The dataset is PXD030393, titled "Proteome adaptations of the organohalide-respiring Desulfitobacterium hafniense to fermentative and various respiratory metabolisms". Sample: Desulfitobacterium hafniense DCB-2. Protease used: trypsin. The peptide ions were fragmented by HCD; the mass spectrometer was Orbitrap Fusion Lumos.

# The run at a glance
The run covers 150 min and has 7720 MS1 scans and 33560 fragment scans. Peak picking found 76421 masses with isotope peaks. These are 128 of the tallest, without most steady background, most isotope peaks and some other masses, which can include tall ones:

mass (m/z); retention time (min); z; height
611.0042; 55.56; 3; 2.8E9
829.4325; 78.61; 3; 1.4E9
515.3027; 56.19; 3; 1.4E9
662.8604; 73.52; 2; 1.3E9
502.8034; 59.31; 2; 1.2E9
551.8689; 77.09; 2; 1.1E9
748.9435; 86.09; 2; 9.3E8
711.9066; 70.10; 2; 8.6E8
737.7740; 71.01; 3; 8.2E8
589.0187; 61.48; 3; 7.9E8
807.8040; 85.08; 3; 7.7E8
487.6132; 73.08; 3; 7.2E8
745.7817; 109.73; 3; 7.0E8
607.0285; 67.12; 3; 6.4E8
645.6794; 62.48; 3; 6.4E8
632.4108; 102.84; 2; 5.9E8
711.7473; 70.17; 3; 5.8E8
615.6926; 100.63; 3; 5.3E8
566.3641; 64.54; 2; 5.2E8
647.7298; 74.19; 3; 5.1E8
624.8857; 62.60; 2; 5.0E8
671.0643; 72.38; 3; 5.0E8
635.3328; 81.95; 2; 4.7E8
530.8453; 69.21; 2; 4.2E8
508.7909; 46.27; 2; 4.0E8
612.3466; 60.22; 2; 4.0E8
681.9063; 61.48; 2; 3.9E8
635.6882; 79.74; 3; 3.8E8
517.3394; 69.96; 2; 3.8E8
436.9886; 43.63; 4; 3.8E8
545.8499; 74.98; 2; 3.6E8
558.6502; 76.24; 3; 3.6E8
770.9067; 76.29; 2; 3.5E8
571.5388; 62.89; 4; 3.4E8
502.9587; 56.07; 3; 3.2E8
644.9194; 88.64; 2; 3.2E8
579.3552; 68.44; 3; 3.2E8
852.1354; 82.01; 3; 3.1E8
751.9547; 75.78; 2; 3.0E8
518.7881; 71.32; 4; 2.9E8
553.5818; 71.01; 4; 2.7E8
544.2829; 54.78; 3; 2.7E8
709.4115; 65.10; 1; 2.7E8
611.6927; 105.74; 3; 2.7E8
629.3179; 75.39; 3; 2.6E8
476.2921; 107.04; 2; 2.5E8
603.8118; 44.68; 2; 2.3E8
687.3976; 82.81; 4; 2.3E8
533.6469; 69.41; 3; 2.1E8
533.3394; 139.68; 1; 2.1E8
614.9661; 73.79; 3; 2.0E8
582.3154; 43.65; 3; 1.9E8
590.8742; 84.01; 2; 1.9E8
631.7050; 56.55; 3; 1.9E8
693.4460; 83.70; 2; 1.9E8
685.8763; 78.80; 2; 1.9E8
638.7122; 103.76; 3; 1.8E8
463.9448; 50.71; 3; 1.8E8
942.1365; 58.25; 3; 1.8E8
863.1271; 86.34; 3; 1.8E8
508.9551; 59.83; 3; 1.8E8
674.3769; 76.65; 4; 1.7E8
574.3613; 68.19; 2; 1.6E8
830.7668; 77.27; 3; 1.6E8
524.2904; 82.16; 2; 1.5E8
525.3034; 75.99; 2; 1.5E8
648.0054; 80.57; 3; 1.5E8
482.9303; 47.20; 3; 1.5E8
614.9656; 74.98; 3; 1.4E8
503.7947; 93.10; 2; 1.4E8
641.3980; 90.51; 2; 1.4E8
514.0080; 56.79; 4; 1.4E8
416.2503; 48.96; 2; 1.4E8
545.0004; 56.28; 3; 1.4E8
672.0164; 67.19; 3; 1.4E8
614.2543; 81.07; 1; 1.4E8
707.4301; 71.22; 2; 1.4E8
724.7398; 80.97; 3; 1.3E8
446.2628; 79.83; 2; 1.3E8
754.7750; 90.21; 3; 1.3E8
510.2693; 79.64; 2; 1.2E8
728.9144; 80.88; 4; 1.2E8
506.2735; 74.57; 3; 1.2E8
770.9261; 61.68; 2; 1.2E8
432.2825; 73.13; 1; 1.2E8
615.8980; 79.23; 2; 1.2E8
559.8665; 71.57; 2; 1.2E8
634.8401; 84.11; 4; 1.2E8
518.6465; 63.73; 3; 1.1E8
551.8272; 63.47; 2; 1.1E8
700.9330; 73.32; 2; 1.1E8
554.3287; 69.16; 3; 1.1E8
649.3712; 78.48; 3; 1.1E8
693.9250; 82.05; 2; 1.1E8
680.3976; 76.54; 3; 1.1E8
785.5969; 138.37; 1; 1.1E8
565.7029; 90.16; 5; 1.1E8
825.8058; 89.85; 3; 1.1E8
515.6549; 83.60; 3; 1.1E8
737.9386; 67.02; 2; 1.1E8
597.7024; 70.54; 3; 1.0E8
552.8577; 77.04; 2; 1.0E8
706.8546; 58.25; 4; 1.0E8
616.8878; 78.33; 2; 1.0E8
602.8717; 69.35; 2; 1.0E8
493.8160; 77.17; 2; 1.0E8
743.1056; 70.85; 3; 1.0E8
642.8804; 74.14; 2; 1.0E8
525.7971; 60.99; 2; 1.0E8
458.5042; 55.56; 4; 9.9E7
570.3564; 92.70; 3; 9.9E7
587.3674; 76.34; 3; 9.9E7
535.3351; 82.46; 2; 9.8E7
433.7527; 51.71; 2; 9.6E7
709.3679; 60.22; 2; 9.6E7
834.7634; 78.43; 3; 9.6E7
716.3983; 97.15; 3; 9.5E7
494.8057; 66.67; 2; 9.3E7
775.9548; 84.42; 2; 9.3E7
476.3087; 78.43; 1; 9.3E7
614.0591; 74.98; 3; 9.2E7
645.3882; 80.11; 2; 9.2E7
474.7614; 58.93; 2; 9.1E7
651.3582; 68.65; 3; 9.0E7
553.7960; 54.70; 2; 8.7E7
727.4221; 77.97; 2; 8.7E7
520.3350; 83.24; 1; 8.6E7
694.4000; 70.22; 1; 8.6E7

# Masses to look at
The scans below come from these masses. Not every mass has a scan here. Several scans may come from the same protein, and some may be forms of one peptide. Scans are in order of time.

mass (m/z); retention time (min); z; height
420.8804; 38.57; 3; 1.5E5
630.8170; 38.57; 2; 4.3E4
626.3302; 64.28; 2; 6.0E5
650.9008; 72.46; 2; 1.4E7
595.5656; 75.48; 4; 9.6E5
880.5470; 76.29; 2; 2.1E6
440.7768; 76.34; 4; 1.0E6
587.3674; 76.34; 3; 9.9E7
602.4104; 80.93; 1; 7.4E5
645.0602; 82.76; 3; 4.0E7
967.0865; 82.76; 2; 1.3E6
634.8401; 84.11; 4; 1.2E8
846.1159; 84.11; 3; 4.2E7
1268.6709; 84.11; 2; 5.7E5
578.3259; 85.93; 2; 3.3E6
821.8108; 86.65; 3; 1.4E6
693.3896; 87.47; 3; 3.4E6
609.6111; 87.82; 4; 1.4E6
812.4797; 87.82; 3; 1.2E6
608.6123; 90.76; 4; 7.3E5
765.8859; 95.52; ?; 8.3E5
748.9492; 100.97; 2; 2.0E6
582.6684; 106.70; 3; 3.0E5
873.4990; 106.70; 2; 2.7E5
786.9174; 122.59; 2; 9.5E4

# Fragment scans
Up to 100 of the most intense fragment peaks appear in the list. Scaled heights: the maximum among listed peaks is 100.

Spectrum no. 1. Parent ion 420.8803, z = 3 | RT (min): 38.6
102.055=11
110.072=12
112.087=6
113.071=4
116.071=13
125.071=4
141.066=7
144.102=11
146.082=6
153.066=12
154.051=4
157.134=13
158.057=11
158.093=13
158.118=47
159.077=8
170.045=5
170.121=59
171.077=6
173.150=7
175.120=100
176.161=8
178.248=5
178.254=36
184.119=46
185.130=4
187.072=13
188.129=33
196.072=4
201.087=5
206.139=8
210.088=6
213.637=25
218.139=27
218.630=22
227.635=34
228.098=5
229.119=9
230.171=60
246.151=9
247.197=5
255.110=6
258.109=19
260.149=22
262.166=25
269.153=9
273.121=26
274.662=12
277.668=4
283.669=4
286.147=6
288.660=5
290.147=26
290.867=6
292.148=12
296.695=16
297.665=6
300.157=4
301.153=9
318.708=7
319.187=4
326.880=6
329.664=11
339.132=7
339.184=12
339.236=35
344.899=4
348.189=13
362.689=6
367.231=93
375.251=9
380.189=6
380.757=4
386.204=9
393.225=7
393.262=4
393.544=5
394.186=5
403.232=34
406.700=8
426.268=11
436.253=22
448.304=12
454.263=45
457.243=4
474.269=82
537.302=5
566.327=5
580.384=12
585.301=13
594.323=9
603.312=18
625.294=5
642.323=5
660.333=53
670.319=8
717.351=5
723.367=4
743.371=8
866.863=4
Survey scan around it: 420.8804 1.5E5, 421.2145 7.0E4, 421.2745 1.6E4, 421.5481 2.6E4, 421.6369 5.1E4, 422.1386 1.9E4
Peak annotations: {"y1": 175.120, "y2": 290.147, "y3": 403.232, "y4": 474.269, "y5": 603.312, "y6": 660.333, "b1": 367.231, "b1++": 184.119, "b2": 454.263, "b2++": 227.635, "b3++": 301.153, "b4++": 329.664, "b5++": 394.186, "y1-NH3": 158.093, "y2-NH3": 273.121, "y3-NH3": 386.204, "y4-NH3": 457.243, "y5-H2O": 585.301, "y6-H2O": 642.323, "y7-CH4SO": 743.371, "b2-H2O": 436.253, "b2-H2O++": 218.630, "b3-CH4SO": 537.302, "b3-H2O++": 292.148, "b4-CH4SO": 594.323, "b5-CH4SO": 723.367, "a1": 339.236, "a2": 426.268, "int(AL-CO)": 157.134, "int(GE-CO)": 159.077, "int(AL)": 185.130, "int(GE)": 187.072, "int(EA)": 201.087, "int(LD)": 229.119, "int(GEA)": 258.109, "int(ALD)": 300.157, "E immonium": 102.055, "H immonium": 110.072, "R-NH3 immonium": 112.087, "tag ion": 230.171}
Likeliest peptide: [TMT6plex]-HSM[Oxidation]GEALDR
Probability correct: 0.99

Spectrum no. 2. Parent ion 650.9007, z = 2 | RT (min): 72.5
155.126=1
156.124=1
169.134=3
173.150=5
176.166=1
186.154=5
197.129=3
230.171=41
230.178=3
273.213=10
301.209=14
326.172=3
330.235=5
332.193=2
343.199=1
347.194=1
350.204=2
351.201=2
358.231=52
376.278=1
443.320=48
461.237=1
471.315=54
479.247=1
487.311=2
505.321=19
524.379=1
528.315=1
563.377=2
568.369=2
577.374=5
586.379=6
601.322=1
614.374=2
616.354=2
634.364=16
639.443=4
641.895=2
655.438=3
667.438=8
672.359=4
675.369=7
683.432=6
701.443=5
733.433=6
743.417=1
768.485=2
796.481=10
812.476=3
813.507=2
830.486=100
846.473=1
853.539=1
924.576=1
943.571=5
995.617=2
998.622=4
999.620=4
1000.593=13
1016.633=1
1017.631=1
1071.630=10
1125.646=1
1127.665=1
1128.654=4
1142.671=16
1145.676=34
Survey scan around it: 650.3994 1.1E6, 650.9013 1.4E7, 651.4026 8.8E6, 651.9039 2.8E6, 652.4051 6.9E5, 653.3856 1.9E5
Peak annotations: {"y2": 505.321, "y3": 634.364, "y4": 733.433, "y5": 830.486, "y6": 943.571, "y7": 1000.593, "b1": 301.209, "b2": 358.231, "b3": 471.315, "b4": 568.369, "b5": 667.438, "b6": 796.481, "b7++": 577.374, "y2-H2O": 487.311, "y3-H2O": 616.354, "y5-H2O": 812.476, "a1": 273.213, "a2": 330.235, "a3": 443.320, "a5": 639.443, "a6": 768.485, "p-H2O++": 641.895, "int(PV-CO)": 169.134, "int(PV)": 197.129, "int(PVE)": 326.172, "int(VEK[TMT6plex])": 586.379, "int(PVEK[TMT6plex])": 683.432, "tag ion": 230.171}
Likeliest peptide: [TMT6plex]-AGIPVEK[TMT6plex]E
Probability correct: 0.99

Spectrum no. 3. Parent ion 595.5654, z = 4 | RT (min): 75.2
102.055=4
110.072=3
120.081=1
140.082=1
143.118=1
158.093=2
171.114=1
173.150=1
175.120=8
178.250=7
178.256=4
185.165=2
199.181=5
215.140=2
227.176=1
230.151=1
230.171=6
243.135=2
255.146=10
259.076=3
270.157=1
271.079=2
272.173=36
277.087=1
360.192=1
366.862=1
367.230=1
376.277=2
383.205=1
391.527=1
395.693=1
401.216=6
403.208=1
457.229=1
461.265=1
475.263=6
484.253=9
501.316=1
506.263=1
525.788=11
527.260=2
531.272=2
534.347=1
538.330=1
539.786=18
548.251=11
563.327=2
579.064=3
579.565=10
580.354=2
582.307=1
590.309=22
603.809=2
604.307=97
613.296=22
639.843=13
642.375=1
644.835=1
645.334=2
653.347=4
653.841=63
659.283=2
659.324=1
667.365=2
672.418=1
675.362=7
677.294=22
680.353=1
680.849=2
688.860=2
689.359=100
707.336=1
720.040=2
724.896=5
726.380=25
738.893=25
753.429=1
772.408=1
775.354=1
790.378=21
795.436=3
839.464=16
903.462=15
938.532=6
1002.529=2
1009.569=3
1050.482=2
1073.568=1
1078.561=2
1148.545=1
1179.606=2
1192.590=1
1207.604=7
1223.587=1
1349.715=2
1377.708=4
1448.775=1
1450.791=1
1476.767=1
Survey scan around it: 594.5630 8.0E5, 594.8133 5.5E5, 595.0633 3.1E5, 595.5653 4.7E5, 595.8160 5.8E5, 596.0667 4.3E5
Peak annotations: {"y1": 175.120, "y2": 272.173, "y3": 401.216, "y4": 548.251, "y5": 677.294, "y6": 790.378, "y6++": 395.693, "y7": 903.462, "y8": 1002.529, "y9": 1073.568, "b1": 367.230, "b3": 580.354, "b7++": 475.263, "b8": 1078.561, "b8++": 539.786, "b8+++": 360.192, "b9": 1207.604, "b9++": 604.307, "b9+++": 403.208, "b10++": 653.841, "b11": 1377.708, "b11++": 689.359, "b12": 1476.767, "b12++": 738.893, "b13++": 795.436, "y1-NH3": 158.093, "y2-NH3": 255.146, "y3-H2O": 383.205, "y4-CH4SO": 484.253, "y5-CH4SO": 613.296, "y5-H2O": 659.283, "y6-CH4SO": 726.380, "y7-CH4SO": 839.464, "y8-CH4SO": 938.532, "y9-CH4SO": 1009.569, "b3-NH3": 563.327, "b8-NH3++": 531.272, "b10-H2O++": 644.835, "b10-NH3++": 645.334, "b11-H2O++": 680.353, "b11-NH3++": 680.849, "a9": 1179.606, "a11": 1349.715, "a12": 1448.775, "p-CH4SO++++": 579.565, "int(VA-CO)": 143.118, "int(VA)": 171.114, "int(LL-CO)": 199.181, "int(LE-CO)": 215.140, "int(LL)": 227.176, "int(LE)": 243.135, "int(EM[Oxidation]-H2O)": 259.076, "int(EM[Oxidation])": 277.087, "E immonium": 102.055, "H immonium": 110.072, "tag ion": 230.171}
Likeliest peptide: [TMT6plex]-HGRPASNEEVAVLLEM[Oxidation]EPR
Probability correct: 0.99

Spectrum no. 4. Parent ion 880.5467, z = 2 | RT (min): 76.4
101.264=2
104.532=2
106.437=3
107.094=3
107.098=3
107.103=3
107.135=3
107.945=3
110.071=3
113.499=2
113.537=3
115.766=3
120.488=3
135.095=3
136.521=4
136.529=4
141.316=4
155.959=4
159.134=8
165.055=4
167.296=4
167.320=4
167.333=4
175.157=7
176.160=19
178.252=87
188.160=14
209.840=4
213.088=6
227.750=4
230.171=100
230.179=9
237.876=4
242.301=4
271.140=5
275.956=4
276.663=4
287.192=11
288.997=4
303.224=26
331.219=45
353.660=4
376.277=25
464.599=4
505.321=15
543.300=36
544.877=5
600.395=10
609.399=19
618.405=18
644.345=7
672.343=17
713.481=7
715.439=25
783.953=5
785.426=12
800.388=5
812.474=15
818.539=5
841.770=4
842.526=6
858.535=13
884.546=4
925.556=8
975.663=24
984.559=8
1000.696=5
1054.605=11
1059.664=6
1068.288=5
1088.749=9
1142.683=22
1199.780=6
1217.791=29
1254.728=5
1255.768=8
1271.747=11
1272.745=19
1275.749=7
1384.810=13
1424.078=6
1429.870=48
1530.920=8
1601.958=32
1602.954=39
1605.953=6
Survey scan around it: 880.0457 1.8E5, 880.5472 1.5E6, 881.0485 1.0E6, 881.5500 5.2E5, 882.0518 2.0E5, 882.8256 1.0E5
Peak annotations: {"y1": 376.277, "y2": 505.321, "y3": 618.405, "y4": 975.663, "y5": 1088.749, "y5++": 544.877, "y6": 1217.791, "y6++": 609.399, "y8": 1429.870, "y8++": 715.439, "b1": 331.219, "b3": 543.300, "b4": 672.343, "b5": 785.426, "b6": 1142.683, "b7": 1255.768, "b8": 1384.810, "y3-H2O": 600.395, "y6-H2O": 1199.780, "a1": 303.224, "a4": 644.345, "int(PD)": 213.088, "int(EIK[TMT6plex]L)": 713.481, "int(PDEIK[TMT6plex])": 812.474, "int(PDEIK[TMT6plex]L)": 925.556, "tag ion": 230.171}
Likeliest peptide: [TMT6plex]-TPDEIK[TMT6plex]LEK[TMT6plex]
Probability correct: 0.99

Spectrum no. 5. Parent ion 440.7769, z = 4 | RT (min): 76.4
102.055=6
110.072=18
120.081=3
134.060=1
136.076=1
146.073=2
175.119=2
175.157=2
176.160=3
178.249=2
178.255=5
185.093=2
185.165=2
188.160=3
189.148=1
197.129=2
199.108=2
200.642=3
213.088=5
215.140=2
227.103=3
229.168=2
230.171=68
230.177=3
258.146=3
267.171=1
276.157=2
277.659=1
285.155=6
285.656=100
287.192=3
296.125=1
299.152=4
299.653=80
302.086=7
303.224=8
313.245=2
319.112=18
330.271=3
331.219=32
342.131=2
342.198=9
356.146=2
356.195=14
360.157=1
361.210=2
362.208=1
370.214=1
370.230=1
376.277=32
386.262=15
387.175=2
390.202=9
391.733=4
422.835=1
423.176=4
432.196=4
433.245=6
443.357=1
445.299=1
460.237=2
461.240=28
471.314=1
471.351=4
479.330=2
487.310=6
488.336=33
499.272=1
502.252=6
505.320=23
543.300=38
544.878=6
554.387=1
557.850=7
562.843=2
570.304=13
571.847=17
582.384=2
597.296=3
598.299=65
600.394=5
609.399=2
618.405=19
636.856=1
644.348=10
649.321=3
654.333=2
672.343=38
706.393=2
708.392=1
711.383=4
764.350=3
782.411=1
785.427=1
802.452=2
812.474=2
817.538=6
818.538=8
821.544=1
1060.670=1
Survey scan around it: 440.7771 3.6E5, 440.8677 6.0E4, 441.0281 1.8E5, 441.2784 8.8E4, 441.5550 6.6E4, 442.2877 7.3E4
Same neutral mass as scan 4, in a different charge state and at about the same time. Shared peaks include that scan's b3, b4, b5, y1, y2, y3, y5++ and y6++.
Peak annotations: {"y1": 376.277, "y2": 505.320, "y3": 618.405, "y4++": 488.336, "y5++": 544.878, "y6++": 609.399, "b1": 331.219, "b3": 543.300, "b4": 672.343, "b5": 785.427, "b6++": 571.847, "y2-H2O": 487.310, "y3-H2O": 600.394, "y4-H2O++": 479.330, "b4-H2O": 654.333, "b6-H2O++": 562.843, "a1": 303.224, "a4": 644.348, "int(PDE)": 342.131, "int(PDEIK[TMT6plex])": 812.474, "E immonium": 102.055, "tag ion": 230.171}
Likeliest peptide: [TMT6plex]-TPDEIK[TMT6plex]LEK[TMT6plex]
Probability correct: 0.99

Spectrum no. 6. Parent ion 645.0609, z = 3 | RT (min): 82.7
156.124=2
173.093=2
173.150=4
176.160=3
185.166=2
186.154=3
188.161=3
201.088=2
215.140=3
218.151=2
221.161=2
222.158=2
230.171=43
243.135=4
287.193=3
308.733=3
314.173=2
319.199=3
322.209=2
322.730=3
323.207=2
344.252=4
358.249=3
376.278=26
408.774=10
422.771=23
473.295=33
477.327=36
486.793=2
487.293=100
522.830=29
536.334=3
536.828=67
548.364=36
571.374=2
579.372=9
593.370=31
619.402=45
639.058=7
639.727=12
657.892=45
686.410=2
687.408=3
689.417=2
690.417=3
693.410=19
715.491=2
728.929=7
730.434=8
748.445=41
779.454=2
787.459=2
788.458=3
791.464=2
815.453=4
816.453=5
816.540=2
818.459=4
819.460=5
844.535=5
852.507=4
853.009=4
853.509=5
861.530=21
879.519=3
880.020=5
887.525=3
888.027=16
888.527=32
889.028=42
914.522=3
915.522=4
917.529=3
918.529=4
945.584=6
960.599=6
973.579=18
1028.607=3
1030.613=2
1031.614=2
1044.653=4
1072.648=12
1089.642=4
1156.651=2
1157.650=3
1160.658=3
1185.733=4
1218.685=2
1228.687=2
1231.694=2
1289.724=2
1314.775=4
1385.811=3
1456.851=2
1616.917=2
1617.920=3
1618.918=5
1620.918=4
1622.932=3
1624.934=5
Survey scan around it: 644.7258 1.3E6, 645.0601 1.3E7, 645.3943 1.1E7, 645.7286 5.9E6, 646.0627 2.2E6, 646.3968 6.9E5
Peak annotations: {"y1": 376.278, "y2": 477.327, "y3": 548.364, "y4": 619.402, "y5": 748.445, "y6": 861.530, "y7": 960.599, "y8": 1089.642, "y9": 1218.685, "y10": 1289.724, "b1": 287.193, "b2++": 322.730, "b3": 715.491, "b3++": 358.249, "b4": 844.535, "b4++": 422.771, "b5": 973.579, "b5++": 487.293, "b6": 1072.648, "b6++": 536.828, "b7": 1185.733, "b7++": 593.370, "b8": 1314.775, "b8++": 657.892, "b9": 1385.811, "b9++": 693.410, "b10": 1456.851, "b10++": 728.929, "b11++": 779.454, "y5-H2O": 730.434, "a4": 816.540, "a5": 945.584, "a6": 1044.653, "p-H2O+++": 639.058, "int(AT)": 173.093, "int(AE)": 201.088, "int(IE-CO)": 215.140, "int(IE)": 243.135, "int(IEA)": 314.173, "tag ion": 230.171}
Likeliest peptide: [TMT6plex]-GK[TMT6plex]AEEVIEAATK[TMT6plex]
Probability correct: 0.99

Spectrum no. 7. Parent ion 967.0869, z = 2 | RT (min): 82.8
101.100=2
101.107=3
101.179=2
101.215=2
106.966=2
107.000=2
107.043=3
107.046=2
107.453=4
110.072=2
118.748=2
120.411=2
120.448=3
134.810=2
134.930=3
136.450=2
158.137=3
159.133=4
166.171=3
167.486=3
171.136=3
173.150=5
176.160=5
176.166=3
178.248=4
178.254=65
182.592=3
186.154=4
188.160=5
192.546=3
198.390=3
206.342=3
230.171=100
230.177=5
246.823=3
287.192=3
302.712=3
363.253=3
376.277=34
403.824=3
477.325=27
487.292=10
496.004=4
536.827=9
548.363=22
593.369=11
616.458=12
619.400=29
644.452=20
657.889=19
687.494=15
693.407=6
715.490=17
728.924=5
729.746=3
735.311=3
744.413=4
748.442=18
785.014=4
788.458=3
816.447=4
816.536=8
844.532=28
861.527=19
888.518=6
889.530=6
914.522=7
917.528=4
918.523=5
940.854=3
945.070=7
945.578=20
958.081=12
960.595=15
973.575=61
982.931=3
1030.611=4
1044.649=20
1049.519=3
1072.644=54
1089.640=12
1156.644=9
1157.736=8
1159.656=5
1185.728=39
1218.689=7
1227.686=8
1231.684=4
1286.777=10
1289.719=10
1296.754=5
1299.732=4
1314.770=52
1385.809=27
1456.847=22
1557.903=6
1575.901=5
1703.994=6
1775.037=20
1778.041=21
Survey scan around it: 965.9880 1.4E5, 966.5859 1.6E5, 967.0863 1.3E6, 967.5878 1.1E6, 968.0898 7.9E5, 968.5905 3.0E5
Same neutral mass as scan 6, at another charge and at about the same time. Recurring here: scan 6's y3, y4, y5, y6, y7, y8, y9 and y10.
Peak annotations: {"y1": 376.277, "y2": 477.325, "y3": 548.363, "y4": 619.400, "y5": 748.442, "y6": 861.527, "y7": 960.595, "y8": 1089.640, "y9": 1218.689, "y10": 1289.719, "b1": 287.192, "b2": 644.452, "b3": 715.490, "b4": 844.532, "b5": 973.575, "b6": 1072.644, "b6++": 536.827, "b7": 1185.728, "b7++": 593.369, "b8": 1314.770, "b8++": 657.889, "b9": 1385.809, "b9++": 693.407, "b10": 1456.847, "b10++": 728.924, "b11": 1557.903, "b8-H2O": 1296.754, "a2": 616.458, "a3": 687.494, "a4": 816.536, "a5": 945.578, "a6": 1044.649, "a7": 1157.736, "a8": 1286.777, "p-H2O++": 958.081, "tag ion": 230.171}
Likeliest peptide: [TMT6plex]-GK[TMT6plex]AEEVIEAATK[TMT6plex]
Probability correct: 0.99

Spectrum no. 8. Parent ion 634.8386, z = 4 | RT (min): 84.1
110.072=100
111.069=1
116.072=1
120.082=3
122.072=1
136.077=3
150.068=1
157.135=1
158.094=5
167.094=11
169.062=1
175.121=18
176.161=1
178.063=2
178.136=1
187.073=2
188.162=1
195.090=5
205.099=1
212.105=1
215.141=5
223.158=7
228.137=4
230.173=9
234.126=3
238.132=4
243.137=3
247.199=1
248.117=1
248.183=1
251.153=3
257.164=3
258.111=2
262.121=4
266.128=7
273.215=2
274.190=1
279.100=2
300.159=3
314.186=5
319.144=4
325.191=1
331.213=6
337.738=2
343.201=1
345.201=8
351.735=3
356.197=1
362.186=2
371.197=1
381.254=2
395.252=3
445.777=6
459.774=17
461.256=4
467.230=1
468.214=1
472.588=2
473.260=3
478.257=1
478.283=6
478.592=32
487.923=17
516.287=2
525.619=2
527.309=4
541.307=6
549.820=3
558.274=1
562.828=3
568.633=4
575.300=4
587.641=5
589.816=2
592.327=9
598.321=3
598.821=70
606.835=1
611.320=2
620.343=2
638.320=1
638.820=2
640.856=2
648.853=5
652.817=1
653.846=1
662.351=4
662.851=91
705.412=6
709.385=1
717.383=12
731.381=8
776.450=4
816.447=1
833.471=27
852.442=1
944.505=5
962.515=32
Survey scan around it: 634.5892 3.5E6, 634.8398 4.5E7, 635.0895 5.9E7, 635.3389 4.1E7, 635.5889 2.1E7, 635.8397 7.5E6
Peak annotations: {"y1": 175.121, "y2": 274.190, "y3": 331.213, "y4": 478.283, "y5": 592.327, "y6": 705.412, "y7": 776.450, "y8": 833.471, "y9": 962.515, "y11++": 606.835, "b1": 345.201, "b2++": 351.735, "b3++": 395.252, "b4++": 459.774, "b5++": 541.307, "b6++": 598.821, "b8++": 662.851, "b9++": 731.381, "b9+++": 487.923, "b10+++": 525.619, "b11++": 852.442, "b11+++": 568.633, "b12+++": 587.641, "b13+++": 611.320, "y1-NH3": 158.094, "y2-NH3": 257.164, "y3-NH3": 314.186, "y4-NH3": 461.256, "y5-NH3": 575.300, "y8-NH3": 816.447, "y9-H2O": 944.505, "y11-NH3++": 598.321, "y13-NH3++": 662.351, "b6-H2O++": 589.816, "b8-H2O++": 653.846, "int(GH-CO)": 167.094, "int(DA)": 187.073, "int(GH)": 195.090, "int(FG)": 205.099, "int(IE-CO)": 215.141, "int(HI-CO)": 223.158, "int(LN)": 228.137, "int(NF-CO)": 234.126, "int(IE)": 243.137, "int(HI)": 251.153, "int(EGA)": 258.111, "int(NF)": 262.121, "int(AGH)": 266.128, "int(YD)": 279.100, "int(IEG)": 300.159, "int(NFG)": 319.144, "int(GALN)": 356.197, "int(IEGA)": 371.197, "H immonium": 110.072, "F immonium": 120.082, "Y immonium": 136.077, "tag ion": 230.173}
Likeliest peptide: [TMT6plex]-DK[TMT6plex]SEYDAGHIEGALNFGVR
Probability correct: 0.99

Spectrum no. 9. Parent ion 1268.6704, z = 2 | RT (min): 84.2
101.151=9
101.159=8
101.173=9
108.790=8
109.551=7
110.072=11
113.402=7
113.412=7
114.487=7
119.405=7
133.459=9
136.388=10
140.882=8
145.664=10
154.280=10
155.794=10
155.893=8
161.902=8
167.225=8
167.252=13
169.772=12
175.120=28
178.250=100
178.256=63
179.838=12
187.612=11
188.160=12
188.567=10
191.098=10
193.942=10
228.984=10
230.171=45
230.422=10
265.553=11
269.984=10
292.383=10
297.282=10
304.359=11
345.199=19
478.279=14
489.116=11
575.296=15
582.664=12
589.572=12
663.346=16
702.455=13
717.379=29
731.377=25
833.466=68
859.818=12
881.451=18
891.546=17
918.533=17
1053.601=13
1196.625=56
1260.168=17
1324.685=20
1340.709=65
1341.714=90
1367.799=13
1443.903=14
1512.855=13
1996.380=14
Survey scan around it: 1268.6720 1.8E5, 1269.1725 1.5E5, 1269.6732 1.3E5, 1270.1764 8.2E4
Same neutral mass as scan 8, at another charge and at about the same time. Shared peaks include that scan's b1, b9++, y1, y4 and y8.
Peak annotations: {"y1": 175.120, "y4": 478.279, "y8": 833.466, "y13": 1340.709, "b1": 345.199, "b2": 702.455, "b4": 918.533, "b6": 1196.625, "b8": 1324.685, "b9++": 731.377, "y5-NH3": 575.296, "H immonium": 110.072, "tag ion": 230.171, "y13 13C": 1341.714}
Likeliest peptide: [TMT6plex]-DK[TMT6plex]SEYDAGHIEGALNFGVR
Probability correct: 0.99

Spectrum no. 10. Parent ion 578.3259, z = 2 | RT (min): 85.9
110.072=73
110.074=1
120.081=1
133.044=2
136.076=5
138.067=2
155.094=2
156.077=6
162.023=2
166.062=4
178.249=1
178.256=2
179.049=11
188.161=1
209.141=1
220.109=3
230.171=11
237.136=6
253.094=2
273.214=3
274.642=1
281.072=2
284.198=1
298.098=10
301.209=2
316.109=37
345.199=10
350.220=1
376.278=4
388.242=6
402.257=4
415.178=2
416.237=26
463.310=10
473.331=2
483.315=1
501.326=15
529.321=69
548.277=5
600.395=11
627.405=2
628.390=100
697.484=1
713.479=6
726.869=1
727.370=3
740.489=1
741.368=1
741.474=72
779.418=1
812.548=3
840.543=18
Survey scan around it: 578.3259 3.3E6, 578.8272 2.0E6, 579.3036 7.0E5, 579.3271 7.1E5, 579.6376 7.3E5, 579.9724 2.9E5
Peak annotations: {"y1": 179.049, "y2": 316.109, "y3": 415.178, "b1": 345.199, "b2": 416.237, "b3": 529.321, "b4": 628.390, "b5": 741.474, "b6": 840.543, "y2-H2O": 298.098, "a2": 388.242, "a3": 501.326, "a4": 600.395, "a5": 713.479, "a6": 812.548, "int(VH-CO)": 209.141, "int(VH)": 237.136, "int(ALV)": 284.198, "int(LVH)": 350.220, "H immonium": 110.072, "C(cam) immonium": 133.044, "tag ion": 230.171}
Likeliest peptide: [TMT6plex]-DALVLVHC[Carbamidomethyl]
Probability correct: 0.99

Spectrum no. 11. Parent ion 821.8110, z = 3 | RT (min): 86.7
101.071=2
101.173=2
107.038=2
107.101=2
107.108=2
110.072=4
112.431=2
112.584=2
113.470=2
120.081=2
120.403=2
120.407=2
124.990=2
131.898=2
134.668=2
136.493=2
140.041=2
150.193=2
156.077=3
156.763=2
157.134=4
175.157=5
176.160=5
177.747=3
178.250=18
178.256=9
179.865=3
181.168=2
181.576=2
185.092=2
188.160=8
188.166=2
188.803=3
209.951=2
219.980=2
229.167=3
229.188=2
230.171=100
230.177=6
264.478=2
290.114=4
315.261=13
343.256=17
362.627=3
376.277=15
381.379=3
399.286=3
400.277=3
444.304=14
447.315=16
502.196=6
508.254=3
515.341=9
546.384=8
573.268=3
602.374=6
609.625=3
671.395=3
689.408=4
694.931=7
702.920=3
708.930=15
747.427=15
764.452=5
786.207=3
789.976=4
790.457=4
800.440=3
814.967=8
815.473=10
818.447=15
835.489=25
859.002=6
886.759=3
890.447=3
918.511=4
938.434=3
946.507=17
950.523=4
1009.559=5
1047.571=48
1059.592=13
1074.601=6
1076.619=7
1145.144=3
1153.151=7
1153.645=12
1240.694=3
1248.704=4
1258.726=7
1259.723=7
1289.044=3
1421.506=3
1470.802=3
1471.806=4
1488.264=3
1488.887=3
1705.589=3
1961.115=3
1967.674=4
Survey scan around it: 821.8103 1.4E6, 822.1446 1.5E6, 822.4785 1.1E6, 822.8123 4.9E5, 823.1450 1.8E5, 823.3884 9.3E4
Peak annotations: {"y1": 376.277, "y2": 447.315, "y3": 546.384, "y4": 764.452, "y5": 835.489, "y6": 950.523, "y7": 1047.571, "y8++": 702.920, "b1": 343.256, "b2": 444.304, "b3": 515.341, "b4": 602.374, "b5": 689.408, "b6": 818.447, "b7": 946.507, "b8": 1059.592, "b9++": 708.930, "b11++": 814.967, "y4-NH3": 747.427, "b5-H2O": 671.395, "b6-H2O": 800.440, "a1": 315.261, "a6": 790.457, "a7": 918.511, "int(AW[Dioxidation])": 290.114, "int(PDAW[Dioxidation])": 502.196, "Q immonium": 101.071, "tag ion": 230.171, "b11++ 13C": 815.473}
Likeliest peptide: [TMT6plex]-ITASSEQLK[TMT6plex]PDAW[Dioxidation]VAK[TMT6plex]
Probability correct: 0.90

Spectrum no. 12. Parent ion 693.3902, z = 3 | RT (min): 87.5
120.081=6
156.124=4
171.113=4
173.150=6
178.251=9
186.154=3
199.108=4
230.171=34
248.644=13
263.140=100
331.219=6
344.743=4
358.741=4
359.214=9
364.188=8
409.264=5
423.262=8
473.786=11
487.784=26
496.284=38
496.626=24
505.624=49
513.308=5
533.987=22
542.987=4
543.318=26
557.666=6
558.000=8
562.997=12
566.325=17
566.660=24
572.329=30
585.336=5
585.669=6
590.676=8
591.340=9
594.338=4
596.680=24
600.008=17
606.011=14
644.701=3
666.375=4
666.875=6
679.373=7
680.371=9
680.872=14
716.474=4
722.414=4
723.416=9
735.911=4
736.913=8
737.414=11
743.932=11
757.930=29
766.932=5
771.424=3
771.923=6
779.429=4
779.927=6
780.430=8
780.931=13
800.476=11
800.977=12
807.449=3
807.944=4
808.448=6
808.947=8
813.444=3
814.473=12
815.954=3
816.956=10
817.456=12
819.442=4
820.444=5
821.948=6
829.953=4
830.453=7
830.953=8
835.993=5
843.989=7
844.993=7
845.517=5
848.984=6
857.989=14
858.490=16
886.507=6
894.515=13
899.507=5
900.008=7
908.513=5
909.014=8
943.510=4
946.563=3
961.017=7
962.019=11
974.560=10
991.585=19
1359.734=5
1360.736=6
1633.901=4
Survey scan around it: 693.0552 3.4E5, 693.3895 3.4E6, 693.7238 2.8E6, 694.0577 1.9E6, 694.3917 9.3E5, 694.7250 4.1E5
Peak annotations: nothing assigned
Likeliest peptide: unknown

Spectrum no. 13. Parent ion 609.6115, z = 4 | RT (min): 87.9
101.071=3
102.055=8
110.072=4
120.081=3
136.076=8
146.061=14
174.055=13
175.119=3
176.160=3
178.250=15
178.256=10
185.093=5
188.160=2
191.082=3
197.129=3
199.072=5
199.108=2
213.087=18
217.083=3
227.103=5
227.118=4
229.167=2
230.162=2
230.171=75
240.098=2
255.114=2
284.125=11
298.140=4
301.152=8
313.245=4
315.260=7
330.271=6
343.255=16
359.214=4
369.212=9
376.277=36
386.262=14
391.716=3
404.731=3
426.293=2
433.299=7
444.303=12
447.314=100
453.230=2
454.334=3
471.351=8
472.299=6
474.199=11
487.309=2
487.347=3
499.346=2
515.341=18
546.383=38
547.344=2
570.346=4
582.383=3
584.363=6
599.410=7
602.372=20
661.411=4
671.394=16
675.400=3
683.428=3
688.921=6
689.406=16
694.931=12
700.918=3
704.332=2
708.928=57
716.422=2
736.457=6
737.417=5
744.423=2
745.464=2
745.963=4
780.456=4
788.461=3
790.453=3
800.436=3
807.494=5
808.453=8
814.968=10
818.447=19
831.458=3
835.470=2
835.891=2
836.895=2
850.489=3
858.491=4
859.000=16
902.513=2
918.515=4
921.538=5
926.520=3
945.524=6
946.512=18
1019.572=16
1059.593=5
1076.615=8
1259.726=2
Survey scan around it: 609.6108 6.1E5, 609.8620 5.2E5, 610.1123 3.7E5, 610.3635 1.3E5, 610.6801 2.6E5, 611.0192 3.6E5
Relative to scan 11, this peptide measures about 27.99 Da lighter. Shared peaks include that scan's b6, b7, b8, b9++, b11++, y1, y2 and y3. Moved by the same mass, divided by the ion's charge: scan 11's y4 to 736.457, y5 to 807.494, y7 to 1019.572, y8++ to 688.921.
Peak annotations: {"y1": 376.277, "y2": 447.314, "y3": 546.383, "y4": 736.457, "y5": 807.494, "y7": 1019.572, "y8++": 688.921, "y9++": 745.464, "b1": 343.255, "b2": 444.303, "b3": 515.341, "b4": 602.372, "b5": 689.406, "b6": 818.447, "b7": 946.512, "b8": 1059.593, "b9++": 708.928, "b11++": 814.968, "b12++": 850.489, "b13++": 945.524, "b2-H2O": 426.293, "b4-H2O": 584.363, "b5-H2O": 671.394, "b6-H2O": 800.436, "a1": 315.260, "a3": 487.347, "a5": 661.411, "a6": 790.453, "a7": 918.515, "int(PD-CO)": 185.093, "int(SE-H2O)": 199.072, "int(PD)": 213.087, "int(SE)": 217.083, "int(PDA)": 284.125, "int(LK[TMT6plex])": 471.351, "int(PDAW[Trp->Kynurenin])": 474.199, "int(K[TMT6plex]PD)": 570.346, "int(QLK[TMT6plex])": 599.410, "int(LK[TMT6plex]PD)": 683.428, "Q immonium": 101.071, "E immonium": 102.055, "tag ion": 230.171, "y9++ 13C": 745.963}
Likeliest peptide: [TMT6plex]-ITASSEQLK[TMT6plex]PDAW[Trp->Kynurenin]VAK[TMT6plex]
Probability correct: 0.90

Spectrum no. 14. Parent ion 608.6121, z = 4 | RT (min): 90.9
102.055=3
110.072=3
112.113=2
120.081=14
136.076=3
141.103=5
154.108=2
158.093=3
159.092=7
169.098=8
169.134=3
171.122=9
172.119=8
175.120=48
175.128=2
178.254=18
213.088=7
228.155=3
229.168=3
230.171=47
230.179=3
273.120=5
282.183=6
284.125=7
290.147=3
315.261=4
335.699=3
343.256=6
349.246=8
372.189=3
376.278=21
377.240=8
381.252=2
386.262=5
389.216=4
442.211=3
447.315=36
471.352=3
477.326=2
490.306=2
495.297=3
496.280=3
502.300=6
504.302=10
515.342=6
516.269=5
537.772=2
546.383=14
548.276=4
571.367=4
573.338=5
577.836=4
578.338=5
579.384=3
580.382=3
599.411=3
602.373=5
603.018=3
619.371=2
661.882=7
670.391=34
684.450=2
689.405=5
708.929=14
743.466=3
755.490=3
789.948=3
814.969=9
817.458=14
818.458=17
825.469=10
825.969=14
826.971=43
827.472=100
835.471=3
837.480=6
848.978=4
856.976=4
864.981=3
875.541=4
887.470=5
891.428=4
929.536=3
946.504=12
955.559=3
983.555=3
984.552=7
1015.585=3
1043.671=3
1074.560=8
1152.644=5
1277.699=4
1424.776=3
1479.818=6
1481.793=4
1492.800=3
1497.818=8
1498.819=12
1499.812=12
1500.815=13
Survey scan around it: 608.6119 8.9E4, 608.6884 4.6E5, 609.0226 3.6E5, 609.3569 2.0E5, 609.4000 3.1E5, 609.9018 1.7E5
Against scan 13, this peptide measures about 4.00 Da lighter. Recurring here: that scan's b4, b5, b7, b9++, b11++, y1, y2 and y3. Shifted by that mass, divided by the ion's charge: scan 13's y7 to 1015.585, y9++ to 743.466.
Peak annotations: {"y1": 376.278, "y2": 447.315, "y3": 546.383, "y7": 1015.585, "y9++": 743.466, "b1": 343.256, "b3": 515.342, "b4": 602.373, "b5": 689.405, "b7": 946.504, "b9++": 708.929, "b11++": 814.969, "b14-NH3++": 984.552, "a1": 315.261, "E immonium": 102.055, "W immonium": 159.092, "tag ion": 230.171}
Likeliest peptide: [TMT6plex]-ITASSEQLK[TMT6plex]PDAWVAK[TMT6plex]
Probability correct: 0.99

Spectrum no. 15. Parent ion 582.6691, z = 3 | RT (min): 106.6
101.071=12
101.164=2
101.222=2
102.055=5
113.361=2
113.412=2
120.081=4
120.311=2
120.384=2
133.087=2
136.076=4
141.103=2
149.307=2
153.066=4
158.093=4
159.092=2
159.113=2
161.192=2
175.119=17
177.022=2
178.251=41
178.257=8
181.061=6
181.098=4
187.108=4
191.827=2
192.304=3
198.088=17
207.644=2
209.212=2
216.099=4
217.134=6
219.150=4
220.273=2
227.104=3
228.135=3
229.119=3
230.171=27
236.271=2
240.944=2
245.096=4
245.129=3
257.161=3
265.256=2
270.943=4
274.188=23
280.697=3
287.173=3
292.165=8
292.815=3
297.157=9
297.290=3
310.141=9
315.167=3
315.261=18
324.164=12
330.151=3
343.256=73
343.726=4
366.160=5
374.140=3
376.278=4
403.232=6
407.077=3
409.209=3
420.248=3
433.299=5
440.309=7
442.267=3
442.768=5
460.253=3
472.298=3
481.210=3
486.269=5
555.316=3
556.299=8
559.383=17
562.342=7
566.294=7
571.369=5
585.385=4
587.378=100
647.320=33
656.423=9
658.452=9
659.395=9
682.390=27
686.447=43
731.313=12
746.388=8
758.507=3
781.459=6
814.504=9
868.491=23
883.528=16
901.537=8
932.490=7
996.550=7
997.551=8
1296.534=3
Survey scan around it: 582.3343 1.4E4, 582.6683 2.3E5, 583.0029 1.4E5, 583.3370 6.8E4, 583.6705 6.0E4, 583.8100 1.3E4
Peak annotations: {"y1": 175.119, "y2": 274.188, "y3": 403.232, "y5": 647.320, "y5++": 324.164, "y6": 746.388, "y8": 932.490, "b1": 343.256, "b2": 440.309, "b3": 587.378, "b4": 686.447, "b5": 814.504, "b6": 901.537, "y1-NH3": 158.093, "y2-NH3": 257.161, "y4-CH4SO": 486.269, "y5-CH4SO++": 292.165, "y6-CH4SO": 682.390, "y7-CH4SO": 781.459, "y8-CH4SO": 868.491, "y9-CH4SO": 996.550, "b6-H2O": 883.528, "a1": 315.261, "a3": 559.383, "a4": 658.452, "int(SV-CO)": 159.113, "int(SV)": 187.108, "int(QS-H2O)": 198.088, "int(QS)": 216.099, "int(PF-CO)": 217.134, "int(VQ)": 228.135, "int(EV)": 229.119, "int(PM[Oxidation])": 245.096, "int(PF)": 245.129, "int(VQS-H2O)": 297.157, "int(VQS)": 315.167, "int(PM[Oxidation]E)": 374.140, "Q immonium": 101.071, "E immonium": 102.055, "F immonium": 120.081, "tag ion": 230.171, "y9-CH4SO 13C": 997.551}
Likeliest peptide: [TMT6plex]-IPFVQSVVPM[Oxidation]EVR
Probability correct: 0.99

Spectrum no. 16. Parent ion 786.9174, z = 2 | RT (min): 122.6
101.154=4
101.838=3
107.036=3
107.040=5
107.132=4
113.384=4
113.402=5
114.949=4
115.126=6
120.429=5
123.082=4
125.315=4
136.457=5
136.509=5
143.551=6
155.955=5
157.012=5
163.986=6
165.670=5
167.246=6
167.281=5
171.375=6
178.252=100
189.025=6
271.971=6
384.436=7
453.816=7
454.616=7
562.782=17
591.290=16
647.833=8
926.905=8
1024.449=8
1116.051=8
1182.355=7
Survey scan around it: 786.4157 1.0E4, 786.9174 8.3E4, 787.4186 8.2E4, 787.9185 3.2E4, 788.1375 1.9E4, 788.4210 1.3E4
Peak annotations: nothing assigned
Likeliest peptide: unidentified

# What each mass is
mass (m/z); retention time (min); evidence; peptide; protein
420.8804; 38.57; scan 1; [TMT6plex]-HSM[Oxidation]GEALDR; Outer membrane efflux protein (B8FWI3)
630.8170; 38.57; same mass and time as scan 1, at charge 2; [TMT6plex]-HSM[Oxidation]GEALDR; Outer membrane efflux protein (B8FWI3)
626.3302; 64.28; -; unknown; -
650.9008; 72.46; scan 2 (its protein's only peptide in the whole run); [TMT6plex]-AGIPVEK[TMT6plex]E; Nitrate reductase gamma subunit (B8G0Q5) (rests on one peptide)
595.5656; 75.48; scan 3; [TMT6plex]-HGRPASNEEVAVLLEM[Oxidation]EPR; RNA polymerase, sigma 28 subunit, FliA/WhiG (B8FTP4)
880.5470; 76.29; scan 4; [TMT6plex]-TPDEIK[TMT6plex]LEK[TMT6plex]; Rhodanese domain protein (B8FP40)
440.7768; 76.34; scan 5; [TMT6plex]-TPDEIK[TMT6plex]LEK[TMT6plex]; Rhodanese domain protein (B8FP40)
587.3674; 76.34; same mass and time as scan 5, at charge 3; [TMT6plex]-TPDEIK[TMT6plex]LEK[TMT6plex]; Rhodanese domain protein (B8FP40)
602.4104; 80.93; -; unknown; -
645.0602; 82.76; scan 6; [TMT6plex]-GK[TMT6plex]AEEVIEAATK[TMT6plex]; Nitrogen regulatory protein P-II (B8G0Y8)
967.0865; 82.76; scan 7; [TMT6plex]-GK[TMT6plex]AEEVIEAATK[TMT6plex]; Nitrogen regulatory protein P-II (B8G0Y8)
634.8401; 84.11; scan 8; [TMT6plex]-DK[TMT6plex]SEYDAGHIEGALNFGVR; Rhodanese domain protein (B8FP40)
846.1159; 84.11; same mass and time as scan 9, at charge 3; [TMT6plex]-DK[TMT6plex]SEYDAGHIEGALNFGVR; Rhodanese domain protein (B8FP40)
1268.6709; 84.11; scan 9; [TMT6plex]-DK[TMT6plex]SEYDAGHIEGALNFGVR; Rhodanese domain protein (B8FP40)
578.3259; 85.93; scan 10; [TMT6plex]-DALVLVHC[Carbamidomethyl]; Rhodanese domain protein (B8FP40)
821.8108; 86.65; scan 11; [TMT6plex]-ITASSEQLK[TMT6plex]PDAW[Dioxidation]VAK[TMT6plex]; Rhodanese domain protein (B8FP40)
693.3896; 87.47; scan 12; unknown; -
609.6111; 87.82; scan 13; [TMT6plex]-ITASSEQLK[TMT6plex]PDAW[Trp->Kynurenin]VAK[TMT6plex]; Rhodanese domain protein (B8FP40)
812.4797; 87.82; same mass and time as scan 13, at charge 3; [TMT6plex]-ITASSEQLK[TMT6plex]PDAW[Trp->Kynurenin]VAK[TMT6plex]; Rhodanese domain protein (B8FP40)
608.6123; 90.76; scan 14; [TMT6plex]-ITASSEQLK[TMT6plex]PDAWVAK[TMT6plex]; Rhodanese domain protein (B8FP40)
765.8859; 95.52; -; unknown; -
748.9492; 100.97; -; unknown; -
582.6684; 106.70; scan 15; [TMT6plex]-IPFVQSVVPM[Oxidation]EVR; Band 7 protein (B8FWZ2)
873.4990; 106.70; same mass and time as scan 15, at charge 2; [TMT6plex]-IPFVQSVVPM[Oxidation]EVR; Band 7 protein (B8FWZ2)
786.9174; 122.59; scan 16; unknown; -

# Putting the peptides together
- Scans 4, 5, 8, 9, 10, 11, 13 and 14: 4 peptides of Rhodanese domain protein (Dhaf_1513, B8FP40). These scans cover residues 93-101, 181-196, 212-230 and 252-259 of its 298 residues.